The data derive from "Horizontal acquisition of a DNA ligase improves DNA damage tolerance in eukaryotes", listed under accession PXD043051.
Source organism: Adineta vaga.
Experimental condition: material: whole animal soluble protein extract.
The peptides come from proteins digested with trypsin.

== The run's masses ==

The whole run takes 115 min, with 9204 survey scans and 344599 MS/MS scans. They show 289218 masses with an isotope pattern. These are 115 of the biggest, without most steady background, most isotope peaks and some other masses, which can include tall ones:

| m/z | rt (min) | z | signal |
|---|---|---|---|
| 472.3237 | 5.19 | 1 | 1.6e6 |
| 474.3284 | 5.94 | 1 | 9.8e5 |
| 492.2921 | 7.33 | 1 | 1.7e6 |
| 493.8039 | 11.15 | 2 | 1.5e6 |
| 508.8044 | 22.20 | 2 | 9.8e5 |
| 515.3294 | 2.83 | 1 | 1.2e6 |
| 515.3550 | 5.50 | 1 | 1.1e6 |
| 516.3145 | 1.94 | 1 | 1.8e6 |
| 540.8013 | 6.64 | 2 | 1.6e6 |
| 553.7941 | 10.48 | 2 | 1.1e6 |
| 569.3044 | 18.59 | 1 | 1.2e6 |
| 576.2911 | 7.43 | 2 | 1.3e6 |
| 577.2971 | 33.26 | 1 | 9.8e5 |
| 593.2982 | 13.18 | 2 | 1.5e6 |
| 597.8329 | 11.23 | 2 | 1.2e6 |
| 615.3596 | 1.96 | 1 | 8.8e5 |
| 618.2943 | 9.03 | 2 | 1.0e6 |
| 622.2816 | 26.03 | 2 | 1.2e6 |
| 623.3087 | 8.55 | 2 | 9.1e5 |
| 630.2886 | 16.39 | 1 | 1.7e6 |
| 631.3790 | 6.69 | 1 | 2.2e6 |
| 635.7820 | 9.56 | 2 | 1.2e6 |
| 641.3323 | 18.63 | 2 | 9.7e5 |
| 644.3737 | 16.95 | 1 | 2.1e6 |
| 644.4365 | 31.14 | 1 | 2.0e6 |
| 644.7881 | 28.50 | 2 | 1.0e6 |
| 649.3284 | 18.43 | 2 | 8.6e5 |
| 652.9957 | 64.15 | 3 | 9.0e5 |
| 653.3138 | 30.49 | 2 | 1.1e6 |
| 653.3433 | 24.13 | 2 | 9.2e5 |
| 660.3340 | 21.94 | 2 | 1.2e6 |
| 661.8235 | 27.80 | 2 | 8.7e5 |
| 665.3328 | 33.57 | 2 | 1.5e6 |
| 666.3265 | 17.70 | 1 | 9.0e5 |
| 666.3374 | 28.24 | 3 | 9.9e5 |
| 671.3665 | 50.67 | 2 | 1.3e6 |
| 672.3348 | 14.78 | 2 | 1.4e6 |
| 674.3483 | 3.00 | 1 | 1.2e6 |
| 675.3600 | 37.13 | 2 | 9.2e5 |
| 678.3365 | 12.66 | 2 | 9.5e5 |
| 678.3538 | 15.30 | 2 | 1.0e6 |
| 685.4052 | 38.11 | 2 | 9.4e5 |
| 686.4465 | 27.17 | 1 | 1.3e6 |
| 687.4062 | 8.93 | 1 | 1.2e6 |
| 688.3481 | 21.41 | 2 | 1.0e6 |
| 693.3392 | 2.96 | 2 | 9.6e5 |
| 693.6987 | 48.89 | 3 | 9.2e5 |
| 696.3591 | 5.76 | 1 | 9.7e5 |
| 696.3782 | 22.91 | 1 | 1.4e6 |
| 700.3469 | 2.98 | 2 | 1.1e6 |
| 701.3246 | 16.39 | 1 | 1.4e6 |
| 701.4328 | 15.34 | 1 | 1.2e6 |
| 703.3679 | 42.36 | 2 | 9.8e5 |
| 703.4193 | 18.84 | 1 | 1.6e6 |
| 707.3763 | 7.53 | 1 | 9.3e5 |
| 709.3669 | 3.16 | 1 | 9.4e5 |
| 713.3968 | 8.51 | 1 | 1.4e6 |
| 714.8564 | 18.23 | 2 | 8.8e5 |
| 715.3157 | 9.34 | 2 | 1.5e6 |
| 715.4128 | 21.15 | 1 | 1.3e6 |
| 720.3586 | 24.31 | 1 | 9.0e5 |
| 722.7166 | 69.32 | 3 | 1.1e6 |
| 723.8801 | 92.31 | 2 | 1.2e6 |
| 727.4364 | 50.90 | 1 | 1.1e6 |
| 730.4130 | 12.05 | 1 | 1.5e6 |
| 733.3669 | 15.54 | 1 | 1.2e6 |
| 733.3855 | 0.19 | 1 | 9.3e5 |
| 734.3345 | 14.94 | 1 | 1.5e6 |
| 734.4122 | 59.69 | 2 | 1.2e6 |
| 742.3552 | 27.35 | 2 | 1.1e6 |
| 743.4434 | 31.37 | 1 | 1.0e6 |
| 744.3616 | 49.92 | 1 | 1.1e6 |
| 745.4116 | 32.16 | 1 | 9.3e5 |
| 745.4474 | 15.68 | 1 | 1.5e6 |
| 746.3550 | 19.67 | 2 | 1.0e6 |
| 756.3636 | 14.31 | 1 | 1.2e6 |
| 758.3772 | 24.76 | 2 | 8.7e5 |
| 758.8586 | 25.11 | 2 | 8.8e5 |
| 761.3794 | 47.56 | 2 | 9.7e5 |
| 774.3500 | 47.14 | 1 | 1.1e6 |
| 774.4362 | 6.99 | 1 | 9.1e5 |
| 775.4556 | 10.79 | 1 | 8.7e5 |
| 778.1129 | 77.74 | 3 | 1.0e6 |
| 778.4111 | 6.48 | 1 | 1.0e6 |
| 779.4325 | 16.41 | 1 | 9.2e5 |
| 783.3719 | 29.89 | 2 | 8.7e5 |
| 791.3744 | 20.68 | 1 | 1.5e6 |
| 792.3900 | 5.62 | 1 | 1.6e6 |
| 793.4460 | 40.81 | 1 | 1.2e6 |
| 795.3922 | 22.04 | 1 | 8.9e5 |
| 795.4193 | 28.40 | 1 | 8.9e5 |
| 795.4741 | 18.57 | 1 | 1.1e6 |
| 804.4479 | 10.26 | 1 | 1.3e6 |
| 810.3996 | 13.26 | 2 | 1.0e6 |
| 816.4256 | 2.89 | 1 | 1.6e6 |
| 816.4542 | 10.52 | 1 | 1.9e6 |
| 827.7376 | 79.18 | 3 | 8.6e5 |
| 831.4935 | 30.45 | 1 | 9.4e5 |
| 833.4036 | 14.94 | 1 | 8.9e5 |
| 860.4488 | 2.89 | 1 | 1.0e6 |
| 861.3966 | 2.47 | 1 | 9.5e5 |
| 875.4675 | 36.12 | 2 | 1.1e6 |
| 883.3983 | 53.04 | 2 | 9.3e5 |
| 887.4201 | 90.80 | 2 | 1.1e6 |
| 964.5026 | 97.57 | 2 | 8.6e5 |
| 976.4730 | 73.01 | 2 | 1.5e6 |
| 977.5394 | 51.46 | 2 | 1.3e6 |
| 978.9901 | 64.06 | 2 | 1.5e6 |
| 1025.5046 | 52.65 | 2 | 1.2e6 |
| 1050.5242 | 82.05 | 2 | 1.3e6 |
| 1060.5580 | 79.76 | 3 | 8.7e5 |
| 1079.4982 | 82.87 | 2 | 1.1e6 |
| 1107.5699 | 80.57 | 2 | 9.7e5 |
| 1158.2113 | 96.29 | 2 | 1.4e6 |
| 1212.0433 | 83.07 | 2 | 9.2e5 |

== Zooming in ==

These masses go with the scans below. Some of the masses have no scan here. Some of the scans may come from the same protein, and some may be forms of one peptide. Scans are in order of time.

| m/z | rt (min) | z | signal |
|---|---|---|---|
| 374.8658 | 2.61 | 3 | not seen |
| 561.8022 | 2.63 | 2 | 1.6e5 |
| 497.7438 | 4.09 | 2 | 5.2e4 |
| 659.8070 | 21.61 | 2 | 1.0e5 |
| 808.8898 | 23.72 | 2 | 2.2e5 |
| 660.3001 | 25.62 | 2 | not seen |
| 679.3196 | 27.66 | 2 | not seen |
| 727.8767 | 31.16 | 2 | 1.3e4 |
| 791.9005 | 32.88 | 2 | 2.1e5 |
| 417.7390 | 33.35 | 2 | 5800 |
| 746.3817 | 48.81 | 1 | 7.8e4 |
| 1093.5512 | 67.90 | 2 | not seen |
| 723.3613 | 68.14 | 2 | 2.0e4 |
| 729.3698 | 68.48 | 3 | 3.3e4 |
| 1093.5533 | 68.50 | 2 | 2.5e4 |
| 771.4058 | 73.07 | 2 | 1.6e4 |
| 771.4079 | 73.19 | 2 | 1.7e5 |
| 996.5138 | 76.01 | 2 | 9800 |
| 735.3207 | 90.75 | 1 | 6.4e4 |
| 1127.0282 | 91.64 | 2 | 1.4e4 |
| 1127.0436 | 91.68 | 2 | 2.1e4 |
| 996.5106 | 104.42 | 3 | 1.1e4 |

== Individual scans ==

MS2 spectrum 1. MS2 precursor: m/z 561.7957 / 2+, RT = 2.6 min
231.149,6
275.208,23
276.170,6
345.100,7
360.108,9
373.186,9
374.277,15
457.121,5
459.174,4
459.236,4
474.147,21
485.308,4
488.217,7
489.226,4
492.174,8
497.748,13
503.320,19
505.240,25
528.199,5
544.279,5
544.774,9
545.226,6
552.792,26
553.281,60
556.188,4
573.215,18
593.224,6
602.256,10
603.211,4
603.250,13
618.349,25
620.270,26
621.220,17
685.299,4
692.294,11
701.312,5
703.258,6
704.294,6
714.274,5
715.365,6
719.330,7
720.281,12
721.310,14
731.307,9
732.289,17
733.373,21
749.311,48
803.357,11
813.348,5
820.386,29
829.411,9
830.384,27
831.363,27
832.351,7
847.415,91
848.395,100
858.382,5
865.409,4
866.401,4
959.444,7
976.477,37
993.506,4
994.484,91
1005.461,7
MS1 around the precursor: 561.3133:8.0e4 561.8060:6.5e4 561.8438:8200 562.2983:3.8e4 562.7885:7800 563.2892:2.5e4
Possible peptides:
1) KFNDDEVKK, 99%
Source protein: Uncharacterized protein (EDS130_LOCUS11173, A0A814BJ95, Adineta ricciae)
Assignments:
994.484  y8
847.415  y7
553.281  p-NH3^2+
749.311  b6
976.477  b8
831.363  b7-NH3
620.270  b5
552.792  p-H2O^2+
505.240  b4
618.349  y5
275.208  y2
733.373  y6
474.147  int. NDDE
503.320  y4
732.289  b6-NH3
374.277  y3
603.250  b5-NH3
497.748  y8^2+
602.256  b5-H2O
373.186  b3-NH3
829.411  y7-H2O
731.307  b6-H2O
492.174  int. FNDD
959.444  b8-NH3
488.217  b4-NH3
276.170  b2
715.365  y6-H2O
459.174  int. DDEV
485.308  y4-H2O

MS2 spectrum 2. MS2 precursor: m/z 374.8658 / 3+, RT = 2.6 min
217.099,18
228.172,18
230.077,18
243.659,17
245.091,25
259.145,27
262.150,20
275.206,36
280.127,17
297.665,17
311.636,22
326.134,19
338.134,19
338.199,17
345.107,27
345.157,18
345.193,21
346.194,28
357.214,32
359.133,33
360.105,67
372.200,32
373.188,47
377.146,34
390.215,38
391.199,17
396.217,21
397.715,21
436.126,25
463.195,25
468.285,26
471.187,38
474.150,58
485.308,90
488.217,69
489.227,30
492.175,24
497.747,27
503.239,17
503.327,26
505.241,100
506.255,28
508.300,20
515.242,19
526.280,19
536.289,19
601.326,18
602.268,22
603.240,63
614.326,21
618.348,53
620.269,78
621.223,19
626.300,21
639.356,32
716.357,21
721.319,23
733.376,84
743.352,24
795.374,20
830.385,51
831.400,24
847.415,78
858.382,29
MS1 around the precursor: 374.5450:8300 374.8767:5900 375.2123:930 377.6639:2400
Same neutral mass as scan 1, at another charge and at about the same time. The peaks in common include that scan's b4, b5, y2, y5, y6, y7 and y8^2+.
Possible peptides:
1) KFNDDEVKK, 99%
Source protein: Uncharacterized protein (EDS130_LOCUS11173, A0A814BJ95, Adineta ricciae)
Assignments:
505.241  b4
485.308  y4-H2O
733.376  y6
847.415  y7
620.269  b5
488.217  b4-NH3
360.105  int. DDE
603.240  b5-NH3
474.150  int. NDDE
618.348  y5
830.385  y7-NH3
373.188  b3-NH3
390.215  b3
275.206  y2
377.146  int. FND
357.214  int. EVK
372.200  b3-H2O
259.145  b2-NH3
497.747  y8^2+
345.107  int. NDD
492.175  int. FNDD
228.172  int. VK
601.326  y5-NH3
230.077  int. ND

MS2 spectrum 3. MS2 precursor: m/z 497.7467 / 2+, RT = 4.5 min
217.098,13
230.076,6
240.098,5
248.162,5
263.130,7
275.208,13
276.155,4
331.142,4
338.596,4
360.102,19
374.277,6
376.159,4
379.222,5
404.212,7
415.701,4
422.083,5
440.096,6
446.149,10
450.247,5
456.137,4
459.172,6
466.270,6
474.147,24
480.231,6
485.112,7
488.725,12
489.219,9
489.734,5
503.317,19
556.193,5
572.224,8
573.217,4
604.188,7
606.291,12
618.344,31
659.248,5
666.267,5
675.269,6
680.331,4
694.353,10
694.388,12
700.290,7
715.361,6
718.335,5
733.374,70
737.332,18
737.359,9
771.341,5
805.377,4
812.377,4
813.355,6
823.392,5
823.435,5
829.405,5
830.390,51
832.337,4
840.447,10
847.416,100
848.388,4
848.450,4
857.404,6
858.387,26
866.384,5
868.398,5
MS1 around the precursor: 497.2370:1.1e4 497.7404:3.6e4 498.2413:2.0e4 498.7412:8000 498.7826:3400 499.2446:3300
Against scan 2, this peptide measures about 128.10 Da lighter. Recurring here: scan 2's y2, y5, y6 and y7.
Possible peptides:
1) FNDDEVKK, 99%
Source protein: Uncharacterized protein (EDS130_LOCUS11173, A0A814BJ95, Adineta ricciae)
Assignments:
847.416  y7
733.374  y6
830.390  y7-NH3
618.344  y5
474.147  int. NDDE
360.102  int. DDE
503.317  y4
275.208  y2
604.188  b5-NH3
230.076  int. ND
715.361  y6-H2O
374.277  y3
459.172  int. DDEV
829.405  y7-H2O
415.701  y7-NH3^2+
848.388  b7

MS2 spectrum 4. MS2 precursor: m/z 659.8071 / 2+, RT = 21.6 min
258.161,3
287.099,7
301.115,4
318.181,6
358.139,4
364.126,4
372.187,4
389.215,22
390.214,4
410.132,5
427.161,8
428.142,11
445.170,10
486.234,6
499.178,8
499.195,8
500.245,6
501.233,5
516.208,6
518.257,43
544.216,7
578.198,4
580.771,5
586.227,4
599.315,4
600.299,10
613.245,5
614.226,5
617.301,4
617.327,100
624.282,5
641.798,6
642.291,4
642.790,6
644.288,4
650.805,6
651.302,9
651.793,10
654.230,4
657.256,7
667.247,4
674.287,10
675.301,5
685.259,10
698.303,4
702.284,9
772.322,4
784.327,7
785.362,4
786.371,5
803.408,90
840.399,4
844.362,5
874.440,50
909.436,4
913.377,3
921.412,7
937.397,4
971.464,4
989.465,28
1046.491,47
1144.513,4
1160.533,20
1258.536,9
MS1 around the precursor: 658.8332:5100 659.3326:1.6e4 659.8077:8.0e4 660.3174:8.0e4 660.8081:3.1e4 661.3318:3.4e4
Possible peptides:
1) ASNGDAWVEANGK, 99%
Source protein: Uncharacterized protein (EDS130_LOCUS11173, A0A814BJ95, Adineta ricciae)
Assignments:
617.327  y6
803.408  y7
874.440  y8
1046.491  y10
518.257  y5
989.465  y9
389.215  y4
1160.533  y11
428.142  b5-NH3
685.259  b7-NH3
445.170  b5
600.299  y6-NH3
674.287  a7
651.302  p-NH3^2+
702.284  b7
499.178  b6-NH3
427.161  b5-H2O
784.327  b8-NH3
287.099  int. NGD
650.805  p-H2O^2+
500.245  y5-H2O
486.234  y9-H2O^2+
516.208  b6
318.181  y3
580.771  y11^2+
501.233  y5-NH3
624.282  y12^2+
786.371  y7-NH3
372.187  y4-NH3
599.315  y6-H2O
971.464  y9-H2O
358.139  int. NGDA
913.377  b9-NH3

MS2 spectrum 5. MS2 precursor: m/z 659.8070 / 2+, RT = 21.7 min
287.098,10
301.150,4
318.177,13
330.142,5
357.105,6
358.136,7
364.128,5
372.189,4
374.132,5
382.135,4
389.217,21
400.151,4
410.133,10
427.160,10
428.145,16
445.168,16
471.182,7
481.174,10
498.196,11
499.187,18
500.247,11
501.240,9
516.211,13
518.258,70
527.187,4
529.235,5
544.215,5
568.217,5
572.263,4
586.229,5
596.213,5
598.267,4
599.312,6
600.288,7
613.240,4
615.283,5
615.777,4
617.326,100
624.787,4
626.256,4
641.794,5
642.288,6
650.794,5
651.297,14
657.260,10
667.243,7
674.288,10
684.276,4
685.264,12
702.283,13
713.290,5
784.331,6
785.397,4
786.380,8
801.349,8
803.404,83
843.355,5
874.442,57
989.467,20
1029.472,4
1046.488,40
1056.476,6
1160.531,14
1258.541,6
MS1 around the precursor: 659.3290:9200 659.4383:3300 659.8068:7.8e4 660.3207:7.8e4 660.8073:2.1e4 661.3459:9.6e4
The same precursor as scan 4 and at about the same time. The peaks in common include scan 4's y4, y5, y6, y7, y8, y9, y10 and y11.
Possible peptides:
1) ASNGDAWVEANGK, 99%
Source protein: Uncharacterized protein (EDS130_LOCUS11173, A0A814BJ95, Adineta ricciae)
Assignments:
617.326  y6
803.404  y7
518.258  y5
874.442  y8
1046.488  y10
389.217  y4
989.467  y9
445.168  b5
428.145  b5-NH3
651.297  p-NH3^2+
1160.531  y11
516.211  b6
318.177  y3
702.283  b7
685.264  b7-NH3
498.196  b6-H2O
500.247  y5-H2O
427.160  b5-H2O
287.098  int. NGD
674.288  a7
786.380  y7-NH3
801.349  b8
358.136  int. NGDA
784.331  b8-NH3
599.312  y6-H2O
330.142  b4
615.283  y12-H2O^2+
650.794  p-H2O^2+
374.132  int. SNGD
684.276  b7-H2O
615.777  y12-NH3^2+
372.189  y4-NH3
572.263  y11-NH3^2+
301.150  y3-NH3
785.397  y7-H2O
1029.472  y10-NH3

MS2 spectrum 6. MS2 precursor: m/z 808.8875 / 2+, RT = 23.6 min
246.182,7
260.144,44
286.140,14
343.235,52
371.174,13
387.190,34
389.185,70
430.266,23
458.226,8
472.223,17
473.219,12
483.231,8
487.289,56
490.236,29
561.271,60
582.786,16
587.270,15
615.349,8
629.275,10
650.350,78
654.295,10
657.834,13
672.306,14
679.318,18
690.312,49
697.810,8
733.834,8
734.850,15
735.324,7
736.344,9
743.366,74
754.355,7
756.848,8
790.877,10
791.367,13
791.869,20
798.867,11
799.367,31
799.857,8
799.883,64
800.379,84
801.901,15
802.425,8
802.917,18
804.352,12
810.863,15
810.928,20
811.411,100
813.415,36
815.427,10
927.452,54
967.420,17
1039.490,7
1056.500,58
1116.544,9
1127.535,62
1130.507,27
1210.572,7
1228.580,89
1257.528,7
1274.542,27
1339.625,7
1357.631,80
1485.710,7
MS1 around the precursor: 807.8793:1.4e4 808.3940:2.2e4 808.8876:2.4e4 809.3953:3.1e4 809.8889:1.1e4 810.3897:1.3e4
Possible peptides:
1) MKETAENYYGSPVK, 99%
Source protein: Uncharacterized protein (EDS130_LOCUS11173, A0A814BJ95, Adineta ricciae)
Assignments:
1228.580  y11
800.379  p-NH3^2+
1357.631  y12
650.350  y6
743.366  y13^2+
389.185  b3
799.883  p-H2O^2+
1127.535  y10
561.271  b5
1056.500  y9
487.289  y5
927.452  y8
343.235  y3
690.312  b6
260.144  b2
813.415  y7
490.236  b4
1274.542  b11
430.266  y4
679.318  y12^2+
967.420  b8
472.223  b4-H2O
734.850  y13-NH3^2+
672.306  b6-H2O
371.174  b3-H2O
804.352  b7
246.182  y2
1339.625  y12-H2O
1485.710  y13
1210.572  y11-H2O

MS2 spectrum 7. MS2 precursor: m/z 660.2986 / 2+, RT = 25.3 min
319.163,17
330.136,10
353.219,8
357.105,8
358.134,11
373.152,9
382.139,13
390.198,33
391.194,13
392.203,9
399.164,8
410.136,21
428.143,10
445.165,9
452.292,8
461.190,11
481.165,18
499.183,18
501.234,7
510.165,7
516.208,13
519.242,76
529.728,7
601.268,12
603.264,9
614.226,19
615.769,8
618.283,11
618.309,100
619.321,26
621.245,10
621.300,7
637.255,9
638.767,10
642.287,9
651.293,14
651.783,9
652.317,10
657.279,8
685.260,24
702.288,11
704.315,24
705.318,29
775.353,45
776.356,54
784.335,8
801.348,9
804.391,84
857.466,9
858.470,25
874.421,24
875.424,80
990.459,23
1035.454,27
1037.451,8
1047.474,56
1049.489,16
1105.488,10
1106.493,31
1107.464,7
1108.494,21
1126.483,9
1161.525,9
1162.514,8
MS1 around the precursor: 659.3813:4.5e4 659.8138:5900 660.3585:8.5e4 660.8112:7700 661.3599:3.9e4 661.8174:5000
Against scan 4, this peptide measures about 0.98 Da heavier. Shared peaks include scan 4's b5, b6 and b7. Moved by the same mass: scan 4's y3 to 319.163, y4 to 390.198, y5 to 519.242, y6 to 618.309, y7 to 804.391.
Possible peptides:
1) ASNGDAWVEAN(deam)GK, 95%
Source protein: Uncharacterized protein (EDS130_LOCUS11173, A0A814BJ95, Adineta ricciae)
Assignments:
618.309  y6
804.391  y7
875.424  y8
519.242  y5
1047.474  y10
390.198  y4
685.260  b7-NH3
990.459  y9
499.183  b6-NH3
319.163  y3
651.293  p-H2O^2+
516.208  b6
702.288  b7
358.134  int. NGDA
330.136  b4
428.143  b5-NH3
373.152  int. DAW
651.783  p-NH3^2+
445.165  b5
801.348  b8
1161.525  y11
784.335  b8-NH3
615.769  y12-H2O^2+
501.234  y5-H2O

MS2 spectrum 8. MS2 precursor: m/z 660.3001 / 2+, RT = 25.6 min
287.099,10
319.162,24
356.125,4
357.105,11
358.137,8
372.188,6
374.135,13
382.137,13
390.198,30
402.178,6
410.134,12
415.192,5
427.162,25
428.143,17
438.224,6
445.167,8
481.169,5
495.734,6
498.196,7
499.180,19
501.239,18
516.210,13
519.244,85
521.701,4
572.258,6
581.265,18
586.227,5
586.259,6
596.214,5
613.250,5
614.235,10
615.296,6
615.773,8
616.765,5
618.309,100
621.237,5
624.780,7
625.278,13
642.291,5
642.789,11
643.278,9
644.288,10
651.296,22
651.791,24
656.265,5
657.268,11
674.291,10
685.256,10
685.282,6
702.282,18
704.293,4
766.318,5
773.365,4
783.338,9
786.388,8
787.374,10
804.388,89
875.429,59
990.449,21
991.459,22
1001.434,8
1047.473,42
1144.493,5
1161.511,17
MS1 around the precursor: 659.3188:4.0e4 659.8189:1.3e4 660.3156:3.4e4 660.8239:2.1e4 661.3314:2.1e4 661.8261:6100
The same precursor as scan 7 and at about the same time. The peaks in common include scan 7's y4, y5, y6, y7, y8, y9, y10 and y11.
Possible peptides:
1) ASNGDAWVEAN(deam)GK, 95%
Source protein: Uncharacterized protein (EDS130_LOCUS11173, A0A814BJ95, Adineta ricciae)
Assignments:
618.309  y6
804.388  y7
519.244  y5
875.429  y8
1047.473  y10
390.198  y4
427.162  b5-H2O
651.791  p-NH3^2+
319.162  y3
651.296  p-H2O^2+
991.459  y9 isotope
990.449  y9
499.180  b6-NH3
581.265  y11^2+
501.239  y5-H2O
702.282  b7
1161.511  y11
428.143  b5-NH3
516.210  b6
787.374  y7-NH3
287.099  int. NGD
685.256  b7-NH3
674.291  a7
783.338  b8-H2O
615.773  y12-H2O^2+
445.167  b5
786.388  y7-H2O
358.137  int. NGDA
1001.434  b10
498.196  b6-H2O
624.780  y12^2+
372.188  y4-H2O
438.224  y8^2+
495.734  y9^2+
572.258  y11-H2O^2+
1144.493  y11-NH3

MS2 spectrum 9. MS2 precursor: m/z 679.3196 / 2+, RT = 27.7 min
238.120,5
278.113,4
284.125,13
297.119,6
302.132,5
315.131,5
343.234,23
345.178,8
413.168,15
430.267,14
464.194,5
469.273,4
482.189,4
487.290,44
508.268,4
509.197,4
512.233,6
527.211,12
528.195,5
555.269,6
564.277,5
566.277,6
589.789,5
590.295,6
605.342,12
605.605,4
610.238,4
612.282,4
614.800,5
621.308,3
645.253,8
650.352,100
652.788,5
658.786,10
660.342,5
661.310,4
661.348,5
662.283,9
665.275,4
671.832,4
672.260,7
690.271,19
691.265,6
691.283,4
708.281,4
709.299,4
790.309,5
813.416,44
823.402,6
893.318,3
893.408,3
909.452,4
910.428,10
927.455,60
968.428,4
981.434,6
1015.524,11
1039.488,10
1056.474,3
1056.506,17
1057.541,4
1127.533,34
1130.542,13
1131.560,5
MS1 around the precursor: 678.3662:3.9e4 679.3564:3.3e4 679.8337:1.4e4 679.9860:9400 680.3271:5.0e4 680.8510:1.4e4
Relative to scan 6, this peptide measures about 259.14 Da lighter. The peaks in common include scan 6's y3, y4, y5, y6, y7, y8, y9 and y10. Moved by the same mass: scan 6's b5 to 302.132 (b3 here), b8 to 708.281 (b6 here).
Possible peptides:
1) ETAENYYGSPVK, 99%
Source protein: Uncharacterized protein (EDS130_LOCUS11173, A0A814BJ95, Adineta ricciae)
Assignments:
650.352  y6
927.455  y8
487.290  y5
813.416  y7
1127.533  y10
343.234  y3
690.271  b6-H2O
1056.506  y9
413.168  b4-H2O
430.267  y4
284.125  b3-H2O
527.211  b5-H2O
910.428  y8-NH3
1039.488  y9-NH3
555.269  y10-H2O^2+
297.119  int. AEN-H2O
691.265  b6-NH3
528.195  b5-NH3
302.132  b3
315.131  int. AEN
564.277  y10^2+
614.800  y11^2+
469.273  y5-H2O
708.281  b6
278.113  int. NY
909.452  y8-H2O

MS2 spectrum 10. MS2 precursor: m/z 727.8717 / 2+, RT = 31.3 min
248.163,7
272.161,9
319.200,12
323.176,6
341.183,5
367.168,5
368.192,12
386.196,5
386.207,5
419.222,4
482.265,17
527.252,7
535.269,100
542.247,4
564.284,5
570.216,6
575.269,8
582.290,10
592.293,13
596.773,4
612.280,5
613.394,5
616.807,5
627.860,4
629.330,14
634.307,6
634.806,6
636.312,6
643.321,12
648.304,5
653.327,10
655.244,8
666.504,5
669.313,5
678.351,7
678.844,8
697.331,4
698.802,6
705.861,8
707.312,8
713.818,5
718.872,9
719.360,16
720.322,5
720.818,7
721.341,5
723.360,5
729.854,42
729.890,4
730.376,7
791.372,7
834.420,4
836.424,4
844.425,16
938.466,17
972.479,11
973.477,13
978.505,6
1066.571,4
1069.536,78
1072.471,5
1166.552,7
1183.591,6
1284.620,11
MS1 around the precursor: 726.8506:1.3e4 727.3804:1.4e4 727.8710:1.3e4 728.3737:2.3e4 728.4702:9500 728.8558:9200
Possible peptides:
1) AVTNPQNTFYATK, 99%
Source protein: Uncharacterized protein (EDS130_LOCUS11173, A0A814BJ95, Adineta ricciae)
Assignments:
535.269  y9^2+
1069.536  y9
482.265  y4
719.360  p-NH3^2+
844.425  y7
629.330  y5
973.477  b9
592.293  y10^2+
319.200  y3
368.192  b4-H2O
972.479  y8
1284.620  y11
272.161  b3
718.872  p-H2O^2+
1166.552  y10-NH3
730.376  y6
248.163  y2
634.806  y11-NH3^2+ isotope
1183.591  y10
634.307  y11-NH3^2+
386.207  b4

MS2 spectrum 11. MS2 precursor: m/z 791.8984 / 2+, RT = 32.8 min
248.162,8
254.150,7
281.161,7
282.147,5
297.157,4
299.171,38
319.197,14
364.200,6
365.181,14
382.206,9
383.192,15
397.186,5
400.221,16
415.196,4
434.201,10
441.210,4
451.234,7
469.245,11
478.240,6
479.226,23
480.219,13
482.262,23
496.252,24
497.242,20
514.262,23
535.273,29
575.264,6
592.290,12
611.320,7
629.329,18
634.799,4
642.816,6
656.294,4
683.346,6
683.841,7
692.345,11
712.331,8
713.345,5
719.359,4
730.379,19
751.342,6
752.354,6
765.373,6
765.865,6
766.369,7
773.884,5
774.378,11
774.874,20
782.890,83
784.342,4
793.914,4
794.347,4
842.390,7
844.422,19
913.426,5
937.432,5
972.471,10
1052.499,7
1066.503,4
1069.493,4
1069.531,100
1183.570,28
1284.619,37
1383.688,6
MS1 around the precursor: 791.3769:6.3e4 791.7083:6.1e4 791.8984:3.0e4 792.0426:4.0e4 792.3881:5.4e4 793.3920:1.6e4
Relative to scan 10, the neutral mass is about 128.05 Da heavier. Recurring here: scan 10's y6, y7, y8, y9, y9^2+, y10, y10^2+ and y11. Shifted by that mass: that scan's b3 to 400.221 (b4 here), b4 to 514.262 (b5 here).
Possible peptides:
1) QAVTNPQNTFYATK, 99%
Source protein: Uncharacterized protein (EDS130_LOCUS11173, A0A814BJ95, Adineta ricciae)
Assignments:
1069.531  y9
782.890  p-H2O^2+
299.171  b3
1284.619  y11
535.273  y9^2+
1183.570  y10
496.252  b5-H2O
514.262  b5
482.262  y4
497.242  b5-NH3
730.379  y6
844.422  y7
629.329  y5
400.221  b4
383.192  b4-NH3
319.197  y3
592.290  y10^2+
692.345  y12^2+
972.471  y8
382.206  b4-H2O
248.162  y2
281.161  b3-H2O
611.320  b6
1052.499  y9-NH3
683.841  y12-NH3^2+
1383.688  y12
642.816  y11^2+
683.346  y12-H2O^2+
751.342  int. PQNTFY
713.345  y6-NH3
282.147  b3-NH3
937.432  b9-NH3
441.210  int. TNPQ
719.359  y13-NH3^2+

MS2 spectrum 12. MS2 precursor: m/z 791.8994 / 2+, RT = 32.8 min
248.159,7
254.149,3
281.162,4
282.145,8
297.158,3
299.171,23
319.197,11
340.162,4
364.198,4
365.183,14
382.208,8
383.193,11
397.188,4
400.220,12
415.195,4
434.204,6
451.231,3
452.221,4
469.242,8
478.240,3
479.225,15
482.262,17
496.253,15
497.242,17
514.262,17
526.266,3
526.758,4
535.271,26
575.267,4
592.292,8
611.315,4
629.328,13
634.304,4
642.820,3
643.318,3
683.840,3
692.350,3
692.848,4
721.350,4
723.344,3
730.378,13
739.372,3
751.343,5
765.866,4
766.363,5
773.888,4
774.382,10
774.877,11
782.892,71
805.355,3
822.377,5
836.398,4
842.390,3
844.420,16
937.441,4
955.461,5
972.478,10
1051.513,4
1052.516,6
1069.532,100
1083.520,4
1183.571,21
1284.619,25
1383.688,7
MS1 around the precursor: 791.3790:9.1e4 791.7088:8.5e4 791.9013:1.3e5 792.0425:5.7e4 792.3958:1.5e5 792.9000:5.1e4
Same precursor as scan 11 and at about the same time. Shared peaks include that scan's y9, y9^2+, y10, y10^2+, y11, y11^2+, y12 and y12^2+.
Possible peptides:
1) QAVTNPQNTFYATK, 99%
Source protein: Uncharacterized protein (EDS130_LOCUS11173, A0A814BJ95, Adineta ricciae)
Assignments:
1069.532  y9
782.892  p-H2O^2+
535.271  y9^2+
1284.619  y11
299.171  b3
1183.571  y10
482.262  y4
514.262  b5
497.242  b5-NH3
844.420  y7
496.253  b5-H2O
629.328  y5
730.378  y6
400.220  b4
383.193  b4-NH3
319.197  y3
972.478  y8
382.208  b4-H2O
592.292  y10^2+
282.145  b3-NH3
248.159  y2
1383.688  y12
1052.516  y9-NH3
955.461  y8-NH3
751.343  int. PQNTFY
937.441  b9-NH3
611.315  b6
692.848  y12^2+ isotope
340.162  int. NPQ
281.162  b3-H2O
526.758  y9-NH3^2+
634.304  y11-NH3^2+
836.398  b8-NH3
1051.513  y9-H2O
1083.520  b10-H2O
643.318  y11^2+ isotope
692.350  y12^2+
642.820  y11^2+
526.266  y9-H2O^2+
683.840  y12-NH3^2+
739.372  b7

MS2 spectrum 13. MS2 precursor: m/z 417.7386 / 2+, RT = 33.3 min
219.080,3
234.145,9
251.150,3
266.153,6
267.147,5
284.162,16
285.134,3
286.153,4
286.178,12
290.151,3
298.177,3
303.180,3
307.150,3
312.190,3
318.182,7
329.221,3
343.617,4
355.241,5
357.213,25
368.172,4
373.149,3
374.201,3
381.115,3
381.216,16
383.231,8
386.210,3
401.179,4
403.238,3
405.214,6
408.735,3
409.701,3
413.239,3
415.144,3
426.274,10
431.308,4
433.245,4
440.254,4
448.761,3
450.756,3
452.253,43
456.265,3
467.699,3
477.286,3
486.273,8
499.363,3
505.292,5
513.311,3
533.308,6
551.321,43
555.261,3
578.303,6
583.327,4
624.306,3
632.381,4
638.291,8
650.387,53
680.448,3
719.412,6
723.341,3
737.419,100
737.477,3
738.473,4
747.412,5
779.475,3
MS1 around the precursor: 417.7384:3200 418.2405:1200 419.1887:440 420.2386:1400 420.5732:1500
Possible peptides:
1) PSVVAFSK, 99%
Source protein: Uncharacterized protein (EDS130_LOCUS11173, A0A814BJ95, Adineta ricciae)
Assignments:
737.419  y7
650.387  y6
551.321  y5
452.253  y4
357.213  int. SVVA
381.216  y3
284.162  b3
286.178  int. SVV
234.145  y2
383.231  b4
318.182  int. VAF
719.412  y7-H2O
266.153  b3-H2O
405.214  int. VAFS
533.308  y5-H2O
632.381  y6-H2O
583.327  b6-H2O
408.735  p-H2O^2+

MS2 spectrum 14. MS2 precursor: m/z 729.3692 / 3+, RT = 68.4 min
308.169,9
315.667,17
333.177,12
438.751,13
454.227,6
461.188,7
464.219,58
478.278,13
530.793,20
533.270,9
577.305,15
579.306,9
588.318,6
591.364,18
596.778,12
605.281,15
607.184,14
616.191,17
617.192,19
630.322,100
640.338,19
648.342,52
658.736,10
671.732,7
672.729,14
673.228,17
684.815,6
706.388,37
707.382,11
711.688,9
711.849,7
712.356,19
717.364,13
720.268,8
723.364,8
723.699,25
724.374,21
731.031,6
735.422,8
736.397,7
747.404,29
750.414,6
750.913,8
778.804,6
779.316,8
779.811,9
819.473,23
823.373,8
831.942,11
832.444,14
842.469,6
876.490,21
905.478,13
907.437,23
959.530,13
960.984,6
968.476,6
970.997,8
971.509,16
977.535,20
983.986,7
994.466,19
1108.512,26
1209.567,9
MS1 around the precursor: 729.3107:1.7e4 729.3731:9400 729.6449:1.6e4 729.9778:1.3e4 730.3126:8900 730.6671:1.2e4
Possible peptides:
1) GHIIGIDLGTTNSC(cam)VAIMEGK, 99%
Source protein: Uncharacterized protein (EDS130_LOCUS11173, A0A814BJ95, Adineta ricciae)
Assignments:
630.322  y6-H2O
464.219  y4
648.342  y6
706.388  b7
747.404  y7
1108.512  y10
723.699  p-NH3^3+
907.437  y8
819.473  b8
876.490  b9
530.793  b11-H2O^2+
977.535  b10
994.466  y9
640.338  b13^2+
591.364  b6
315.667  y6-H2O^2+
605.281  y11^2+
577.305  y5
959.530  b10-H2O
478.278  b5
438.751  b9^2+
596.778  y11-NH3^2+
333.177  y3
308.169  b3
1209.567  y11
723.364  p-H2O^3+
711.849  b14-NH3^2+
454.227  y8^2+

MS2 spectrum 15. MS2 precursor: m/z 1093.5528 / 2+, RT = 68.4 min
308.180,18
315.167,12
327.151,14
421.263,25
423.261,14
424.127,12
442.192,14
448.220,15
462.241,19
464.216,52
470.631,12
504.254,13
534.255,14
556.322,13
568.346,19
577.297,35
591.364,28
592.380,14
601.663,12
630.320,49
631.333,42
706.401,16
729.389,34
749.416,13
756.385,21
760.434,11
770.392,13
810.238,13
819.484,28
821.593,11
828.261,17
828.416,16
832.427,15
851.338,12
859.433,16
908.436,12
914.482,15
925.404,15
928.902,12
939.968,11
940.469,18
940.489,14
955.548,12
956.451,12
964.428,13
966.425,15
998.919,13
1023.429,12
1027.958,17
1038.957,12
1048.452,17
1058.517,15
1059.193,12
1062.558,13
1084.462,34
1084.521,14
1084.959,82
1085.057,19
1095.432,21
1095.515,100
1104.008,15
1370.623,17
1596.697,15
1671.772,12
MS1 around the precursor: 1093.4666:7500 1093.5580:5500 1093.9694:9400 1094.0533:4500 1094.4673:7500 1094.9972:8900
The same neutral mass as scan 14, at another charge and at about the same time. Recurring here: scan 14's b6, b7, b8, y4 and y5.
Possible peptides:
1) GHIIGIDLGTTNSC(cam)VAIMEGK, 90%
Source protein: Uncharacterized protein (EDS130_LOCUS11173, A0A814BJ95, Adineta ricciae)
Assignments:
464.216  y4
630.320  y6-H2O
631.333  b13-H2O^2+
577.297  y5
729.389  y7-H2O
819.484  b8
591.364  b6
421.263  b4
1085.057  p-NH3^2+
940.469  y18^2+ isotope
706.401  b7
315.167  y3-H2O
939.968  y18^2+

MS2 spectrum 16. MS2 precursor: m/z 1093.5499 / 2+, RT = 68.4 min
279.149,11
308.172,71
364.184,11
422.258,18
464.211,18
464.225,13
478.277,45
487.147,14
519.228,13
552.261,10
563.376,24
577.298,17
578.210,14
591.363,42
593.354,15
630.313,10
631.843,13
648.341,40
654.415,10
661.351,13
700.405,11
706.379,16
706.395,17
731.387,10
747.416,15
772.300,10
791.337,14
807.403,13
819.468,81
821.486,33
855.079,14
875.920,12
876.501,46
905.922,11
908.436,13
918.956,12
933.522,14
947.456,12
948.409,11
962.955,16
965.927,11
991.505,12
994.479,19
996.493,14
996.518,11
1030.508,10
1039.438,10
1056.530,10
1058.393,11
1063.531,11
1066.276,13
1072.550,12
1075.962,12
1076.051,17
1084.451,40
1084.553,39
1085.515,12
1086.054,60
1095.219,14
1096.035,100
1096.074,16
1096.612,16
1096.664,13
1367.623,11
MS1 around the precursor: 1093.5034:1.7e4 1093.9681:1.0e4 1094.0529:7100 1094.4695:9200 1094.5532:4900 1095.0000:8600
The same neutral mass as scan 14, in a different charge state and at about the same time. Shared peaks include scan 14's b7, b8, b9, y4, y5, y6, y7 and y9.
Possible peptides:
1) GHIIGIDLGTTNSC(cam)VAIMEGK, 99%
Source protein: Uncharacterized protein (EDS130_LOCUS11173, A0A814BJ95, Adineta ricciae)
Assignments:
819.468  b8
308.172  b3
876.501  b9
478.277  b5
591.363  b6
648.341  y6
1084.553  p-H2O^2+
994.479  y9
464.211  y4
706.395  b7
577.298  y5
747.416  y7
918.956  b18-NH3^2+
996.518  y19^2+
1367.623  y13
1056.530  y20-NH3^2+

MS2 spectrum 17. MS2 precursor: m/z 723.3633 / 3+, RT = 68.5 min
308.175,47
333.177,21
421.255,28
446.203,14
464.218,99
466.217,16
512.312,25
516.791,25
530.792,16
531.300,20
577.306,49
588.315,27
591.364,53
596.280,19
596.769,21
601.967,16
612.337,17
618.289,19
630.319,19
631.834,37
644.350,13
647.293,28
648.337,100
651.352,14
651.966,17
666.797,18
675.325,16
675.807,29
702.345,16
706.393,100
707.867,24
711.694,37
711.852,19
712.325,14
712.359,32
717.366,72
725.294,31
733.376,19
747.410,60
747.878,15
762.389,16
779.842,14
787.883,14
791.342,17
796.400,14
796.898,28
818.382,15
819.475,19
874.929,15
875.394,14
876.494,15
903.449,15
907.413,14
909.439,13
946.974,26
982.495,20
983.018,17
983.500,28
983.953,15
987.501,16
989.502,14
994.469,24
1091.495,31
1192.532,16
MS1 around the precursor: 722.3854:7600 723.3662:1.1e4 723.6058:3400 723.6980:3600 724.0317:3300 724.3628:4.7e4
Compared with scan 16, the neutral mass is about 18.02 Da lighter. Shared peaks include that scan's b7, b8, b9, y4, y5, y6, y7 and y9. Shifted by that mass, divided by the ion's charge: scan 16's y19^2+ to 987.501.
Possible peptides:
1) GHIIGIDLGTT(-h2o)NSC(cam)VAIMEGK, 50%
2) GHIIGIDLGT(-h2o)TNSC(cam)VAIMEGK, 40%
Source protein: Uncharacterized protein (EDS130_LOCUS11173, A0A814BJ95, Adineta ricciae)
Assignments, assuming the first:
648.337  y6
706.393  b7
464.218  y4
717.366  p-H2O^3+
747.410  y7
591.364  b6
577.306  y5
308.175  b3
1091.495  y10-NH3
421.255  b4
994.469  y9
333.177  y3
596.280  y11^2+
819.475  b8
630.319  y6-H2O
666.797  y13-NH3^2+
675.325  y13^2+
530.792  b11^2+
702.345  b14-H2O^2+
987.501  y19^2+
876.494  b9
446.203  y4-H2O
787.883  b16-NH3^2+
796.400  b16^2+

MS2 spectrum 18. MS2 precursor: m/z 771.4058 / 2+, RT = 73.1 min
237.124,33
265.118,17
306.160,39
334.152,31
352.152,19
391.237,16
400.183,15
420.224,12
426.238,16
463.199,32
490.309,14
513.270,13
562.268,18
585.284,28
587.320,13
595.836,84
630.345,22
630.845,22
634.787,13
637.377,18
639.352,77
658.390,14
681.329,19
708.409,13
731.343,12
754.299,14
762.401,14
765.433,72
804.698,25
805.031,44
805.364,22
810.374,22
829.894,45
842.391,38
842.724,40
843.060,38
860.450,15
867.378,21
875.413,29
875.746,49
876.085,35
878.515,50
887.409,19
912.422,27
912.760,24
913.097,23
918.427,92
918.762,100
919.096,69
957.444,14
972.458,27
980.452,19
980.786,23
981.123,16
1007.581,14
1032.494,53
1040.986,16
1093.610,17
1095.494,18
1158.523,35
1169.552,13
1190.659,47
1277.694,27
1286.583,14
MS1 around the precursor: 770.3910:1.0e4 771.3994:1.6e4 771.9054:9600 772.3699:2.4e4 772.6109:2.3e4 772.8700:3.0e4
Possible peptides:
1) TYSPSQIGAFVLMK, 99%
Source protein: Uncharacterized protein (EDS130_LOCUS11173, A0A814BJ95, Adineta ricciae)
Assignments:
595.836  y11^2+
639.352  y12^2+
765.433  y7
878.515  y8
1190.659  y11
237.124  a2
1277.694  y12
630.845  y12-NH3^2+
630.345  y12-H2O^2+
352.152  b3
637.377  y5
1093.610  y10
265.118  b2
391.237  y3
426.238  int. PSQI
400.183  int. SPSQ
490.309  y4
762.401  p-H2O^2+
587.320  y11-NH3^2+
708.409  y6
Another precursor seems to contribute: FWEVISDEHGIDPTGAYHGDSDLQLER, charge 4, m/z 772.36; its peaks: b3 463.199, b4 562.268, y5 658.390, y7 860.450, y9 1032.494, y10 1169.552

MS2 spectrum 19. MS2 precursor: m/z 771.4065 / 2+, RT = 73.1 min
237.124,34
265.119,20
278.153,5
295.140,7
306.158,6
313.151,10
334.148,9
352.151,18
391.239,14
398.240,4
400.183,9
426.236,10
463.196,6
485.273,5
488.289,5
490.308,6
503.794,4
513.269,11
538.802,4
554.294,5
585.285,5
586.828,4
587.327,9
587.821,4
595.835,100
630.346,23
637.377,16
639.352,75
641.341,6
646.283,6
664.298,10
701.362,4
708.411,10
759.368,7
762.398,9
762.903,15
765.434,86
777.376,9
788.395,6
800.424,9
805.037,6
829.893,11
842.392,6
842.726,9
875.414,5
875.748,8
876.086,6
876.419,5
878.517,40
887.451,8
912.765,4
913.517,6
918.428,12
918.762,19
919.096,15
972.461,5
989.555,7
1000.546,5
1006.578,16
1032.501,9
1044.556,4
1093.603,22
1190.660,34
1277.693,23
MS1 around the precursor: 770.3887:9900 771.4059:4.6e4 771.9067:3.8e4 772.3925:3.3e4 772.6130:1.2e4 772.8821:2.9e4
Same precursor as scan 18 and at about the same time. The peaks in common include scan 18's y6, y7, y8, y10, y11, y11^2+, y12 and y12^2+.
Possible peptides:
1) TYSPSQIGAFVLMK, 99%
Source protein: Uncharacterized protein (EDS130_LOCUS11173, A0A814BJ95, Adineta ricciae)
Assignments:
595.835  y11^2+
765.434  y7
639.352  y12^2+
878.517  y8
1190.660  y11
237.124  a2
630.346  y12-H2O^2+
1277.693  y12
1093.603  y10
265.119  b2
352.151  b3
1006.578  y9
637.377  y5
762.903  p-NH3^2+
391.239  y3
426.236  int. PSQI
313.151  int. PSQ
708.411  y6
664.298  b6
400.183  int. SPSQ
777.376  b7
587.327  y11-NH3^2+
762.398  p-H2O^2+
759.368  b7-H2O
989.555  y9-NH3
295.140  int. PSQ-H2O
646.283  b6-H2O
490.308  y4
554.294  int. PSQIGA
278.153  y2
538.802  y10-NH3^2+
503.794  y9^2+
586.828  y11-H2O^2+

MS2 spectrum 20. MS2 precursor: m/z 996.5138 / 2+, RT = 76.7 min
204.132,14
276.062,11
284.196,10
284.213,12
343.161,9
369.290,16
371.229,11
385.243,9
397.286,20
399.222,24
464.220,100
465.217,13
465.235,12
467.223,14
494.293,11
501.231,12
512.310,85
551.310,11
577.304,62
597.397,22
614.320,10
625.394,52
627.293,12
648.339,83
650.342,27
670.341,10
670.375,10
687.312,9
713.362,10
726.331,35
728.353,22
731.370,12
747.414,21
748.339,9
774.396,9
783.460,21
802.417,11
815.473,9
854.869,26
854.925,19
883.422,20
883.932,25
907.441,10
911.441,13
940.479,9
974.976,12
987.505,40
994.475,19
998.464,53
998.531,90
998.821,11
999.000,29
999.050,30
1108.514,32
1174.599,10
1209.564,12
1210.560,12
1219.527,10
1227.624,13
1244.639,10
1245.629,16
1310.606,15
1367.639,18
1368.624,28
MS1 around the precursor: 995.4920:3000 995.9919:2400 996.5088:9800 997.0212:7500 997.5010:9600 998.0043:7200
Relative to scan 16, the neutral mass is about 194.07 Da lighter. Recurring here: scan 16's y4, y5, y6, y7, y9 and y13. Moved by the same mass: that scan's b6 to 397.286 (b4 here), b8 to 625.394 (b6 here).
Possible peptides:
1) IIGIDLGTTNSC(cam)VAIMEGK, 99%
Source protein: Uncharacterized protein (EDS130_LOCUS11173, A0A814BJ95, Adineta ricciae)
Assignments:
464.220  y4
512.310  b5
648.339  y6
577.304  y5
625.394  b6
987.505  p-H2O^2+
1108.514  y10
399.222  int. IGID
597.397  a6
747.414  y7
783.460  b8
397.286  b4
883.422  y17^2+
994.475  y9
854.925  y16^2+
1367.639  y13
369.290  a4
1245.629  b12
1310.606  y12
204.132  y2
1227.624  b12-H2O
1210.560  y11 isotope
1209.564  y11
494.293  b5-H2O
907.441  y8
284.196  b3

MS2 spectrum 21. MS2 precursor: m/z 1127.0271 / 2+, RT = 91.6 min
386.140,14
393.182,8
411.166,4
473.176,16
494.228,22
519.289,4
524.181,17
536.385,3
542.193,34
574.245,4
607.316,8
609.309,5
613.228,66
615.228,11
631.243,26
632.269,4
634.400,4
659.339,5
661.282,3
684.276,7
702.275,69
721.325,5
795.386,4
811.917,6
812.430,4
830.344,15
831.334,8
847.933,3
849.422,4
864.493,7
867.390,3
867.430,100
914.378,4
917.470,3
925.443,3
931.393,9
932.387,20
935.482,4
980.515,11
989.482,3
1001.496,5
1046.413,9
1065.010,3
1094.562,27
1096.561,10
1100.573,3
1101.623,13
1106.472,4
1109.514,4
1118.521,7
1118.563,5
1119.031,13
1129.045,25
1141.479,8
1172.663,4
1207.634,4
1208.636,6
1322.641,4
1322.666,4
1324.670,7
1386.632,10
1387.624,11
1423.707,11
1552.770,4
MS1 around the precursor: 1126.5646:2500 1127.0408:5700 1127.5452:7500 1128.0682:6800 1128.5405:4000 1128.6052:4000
Possible peptides:
1) C(pyrocam)ELSSAAQTDINLPYLTMDK, 70%
2) other, 30%
Source protein: a variant or close relative of Uncharacterized protein (EDS130_LOCUS11173, A0A814BJ95, Adineta ricciae), if the peptide is right
Assignments:
867.430  y7
702.275  b7
613.228  b6-H2O
542.193  b5-H2O
1094.562  y9
631.243  b6
494.228  y4
473.176  b4
830.344  b8
386.140  b3
1119.031  p-NH3^2+ isotope
1423.707  y12
1387.624  b13 isotope
980.515  y8
1386.632  b13
931.393  b9
1046.413  b10
1141.479  b11-H2O
393.182  y3
607.316  y5
684.276  b7-H2O
1118.521  p-NH3^2+
811.917  y14^2+
721.325  int. PYLTMD
1322.666  y11
914.378  b9-NH3
1207.634  y10
849.422  y7-H2O
925.443  y17-H2O^2+

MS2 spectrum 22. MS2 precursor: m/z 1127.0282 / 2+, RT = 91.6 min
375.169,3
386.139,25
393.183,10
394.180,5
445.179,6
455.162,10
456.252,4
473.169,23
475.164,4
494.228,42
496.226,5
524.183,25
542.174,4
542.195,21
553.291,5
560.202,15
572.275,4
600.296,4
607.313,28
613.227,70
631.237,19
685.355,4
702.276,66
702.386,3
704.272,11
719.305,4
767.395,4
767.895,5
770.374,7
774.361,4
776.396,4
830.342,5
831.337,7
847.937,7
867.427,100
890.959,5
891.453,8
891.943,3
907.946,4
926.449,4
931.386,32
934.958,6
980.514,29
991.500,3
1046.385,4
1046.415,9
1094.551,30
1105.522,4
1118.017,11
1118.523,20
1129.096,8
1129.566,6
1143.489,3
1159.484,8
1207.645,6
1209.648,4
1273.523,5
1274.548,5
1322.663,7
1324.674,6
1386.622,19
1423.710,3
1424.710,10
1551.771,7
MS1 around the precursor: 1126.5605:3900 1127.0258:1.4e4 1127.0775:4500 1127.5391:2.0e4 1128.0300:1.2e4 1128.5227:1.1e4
Possible peptides:
1) C(pyrocam)ELSSAAQTDINLPYLTMDK, 70%
2) other, 30%
Source protein: a variant or close relative of Uncharacterized protein (EDS130_LOCUS11173, A0A814BJ95, Adineta ricciae), if the peptide is right
Assignments:
867.427  y7
613.227  b6-H2O
702.276  b7
494.228  y4
931.386  b9
1094.551  y9
980.514  y8
607.313  y5
386.139  b3
473.169  b4
542.195  b5-H2O
1118.523  p-NH3^2+
1386.622  b13
631.237  b6
560.202  b5
1118.017  p-H2O^2+
455.162  b4-H2O
393.183  y3
1046.415  b10
1159.484  b11
1551.771  y13
1322.663  y11
770.374  y6
445.179  a4
1207.645  y10
830.342  b8
767.895  y13-H2O^2+ isotope
1273.523  b12
776.396  y13^2+
767.395  y13-H2O^2+
1423.710  y12
375.169  y3-H2O

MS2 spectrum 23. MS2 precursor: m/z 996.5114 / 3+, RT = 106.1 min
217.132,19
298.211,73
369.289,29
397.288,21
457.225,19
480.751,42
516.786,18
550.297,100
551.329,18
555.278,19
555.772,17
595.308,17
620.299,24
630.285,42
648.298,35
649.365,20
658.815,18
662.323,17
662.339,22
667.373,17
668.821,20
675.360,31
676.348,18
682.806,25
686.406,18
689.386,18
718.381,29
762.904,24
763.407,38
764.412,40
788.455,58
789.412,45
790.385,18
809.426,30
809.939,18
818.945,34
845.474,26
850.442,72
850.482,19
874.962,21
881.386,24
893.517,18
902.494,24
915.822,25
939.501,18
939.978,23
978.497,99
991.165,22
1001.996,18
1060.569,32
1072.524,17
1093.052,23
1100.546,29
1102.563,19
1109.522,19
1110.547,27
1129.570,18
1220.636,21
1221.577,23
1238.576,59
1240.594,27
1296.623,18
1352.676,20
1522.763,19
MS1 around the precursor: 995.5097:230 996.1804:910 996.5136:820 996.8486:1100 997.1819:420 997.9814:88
Possible peptides:
1) IIAVYDLGGGTFDISILEMQSNVFEVR picked at isotope +1, 90%
Source protein: a variant or close relative of Uncharacterized protein (EDS130_LOCUS11173, A0A814BJ95, Adineta ricciae)
Assignments:
550.297  y4
978.497  y8
298.211  b3
850.442  y7
1238.576  y10
788.455  b7
480.751  y8-H2O^2+
764.412  y6 isotope
763.407  y6
1060.569  b11
675.360  b6
845.474  b8
902.494  b9
649.365  y5
555.278  y9^2+
1109.522  y9
1522.763  b15

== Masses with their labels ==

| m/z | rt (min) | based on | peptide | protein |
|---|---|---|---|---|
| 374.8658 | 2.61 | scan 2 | KFNDDEVKK | Uncharacterized protein (A0A814BJ95) |
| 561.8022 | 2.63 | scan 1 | KFNDDEVKK | Uncharacterized protein (A0A814BJ95) |
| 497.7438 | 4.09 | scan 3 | FNDDEVKK | Uncharacterized protein (A0A814BJ95) |
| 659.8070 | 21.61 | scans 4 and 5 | ASNGDAWVEANGK | Uncharacterized protein (A0A814BJ95) |
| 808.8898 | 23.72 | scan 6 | MKETAENYYGSPVK | Uncharacterized protein (A0A814BJ95) |
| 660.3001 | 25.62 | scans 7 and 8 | ASNGDAWVEAN(deam)GK | Uncharacterized protein (A0A814BJ95) |
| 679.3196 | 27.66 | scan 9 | ETAENYYGSPVK | Uncharacterized protein (A0A814BJ95) |
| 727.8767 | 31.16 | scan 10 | AVTNPQNTFYATK | Uncharacterized protein (A0A814BJ95) |
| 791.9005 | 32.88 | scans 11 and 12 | QAVTNPQNTFYATK | Uncharacterized protein (A0A814BJ95) |
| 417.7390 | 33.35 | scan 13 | PSVVAFSK | Uncharacterized protein (A0A814BJ95) |
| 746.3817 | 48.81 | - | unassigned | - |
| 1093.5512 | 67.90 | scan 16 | GHIIGIDLGTTNSC(cam)VAIMEGK | Uncharacterized protein (A0A814BJ95) |
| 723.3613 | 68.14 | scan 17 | GHIIGIDLGTT(-h2o)NSC(cam)VAIMEGK (site uncertain) | Uncharacterized protein (A0A814BJ95) |
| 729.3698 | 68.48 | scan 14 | GHIIGIDLGTTNSC(cam)VAIMEGK | Uncharacterized protein (A0A814BJ95) |
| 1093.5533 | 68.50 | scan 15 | GHIIGIDLGTTNSC(cam)VAIMEGK | Uncharacterized protein (A0A814BJ95) |
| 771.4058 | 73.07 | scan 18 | TYSPSQIGAFVLMK | Uncharacterized protein (A0A814BJ95) |
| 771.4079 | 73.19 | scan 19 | TYSPSQIGAFVLMK | Uncharacterized protein (A0A814BJ95) |
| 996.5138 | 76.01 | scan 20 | IIGIDLGTTNSC(cam)VAIMEGK | Uncharacterized protein (A0A814BJ95) |
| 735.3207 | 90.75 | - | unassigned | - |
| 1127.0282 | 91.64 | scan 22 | C(pyrocam)ELSSAAQTDINLPYLTMDK (uncertain) | a variant or close relative of Uncharacterized protein (A0A814BJ95), if the peptide is right |
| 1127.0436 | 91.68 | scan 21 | C(pyrocam)ELSSAAQTDINLPYLTMDK (uncertain) | a variant or close relative of Uncharacterized protein (A0A814BJ95), if the peptide is right |
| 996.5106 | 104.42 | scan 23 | IIAVYDLGGGTFDISILEMQSNVFEVR picked at isotope +1 | a variant or close relative of Uncharacterized protein (A0A814BJ95) |

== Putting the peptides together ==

- Scans 1, 2, 3, 4, 5, 6, 7, 8, 9, 10, 11, 12, 13, 14, 15, 16, 17, 18, 19, 20 and 23: 12 peptides of Uncharacterized protein (EDS130_LOCUS11173, A0A814BJ95, Adineta ricciae) or of its close relatives. Scans 21 and 22 may belong here too.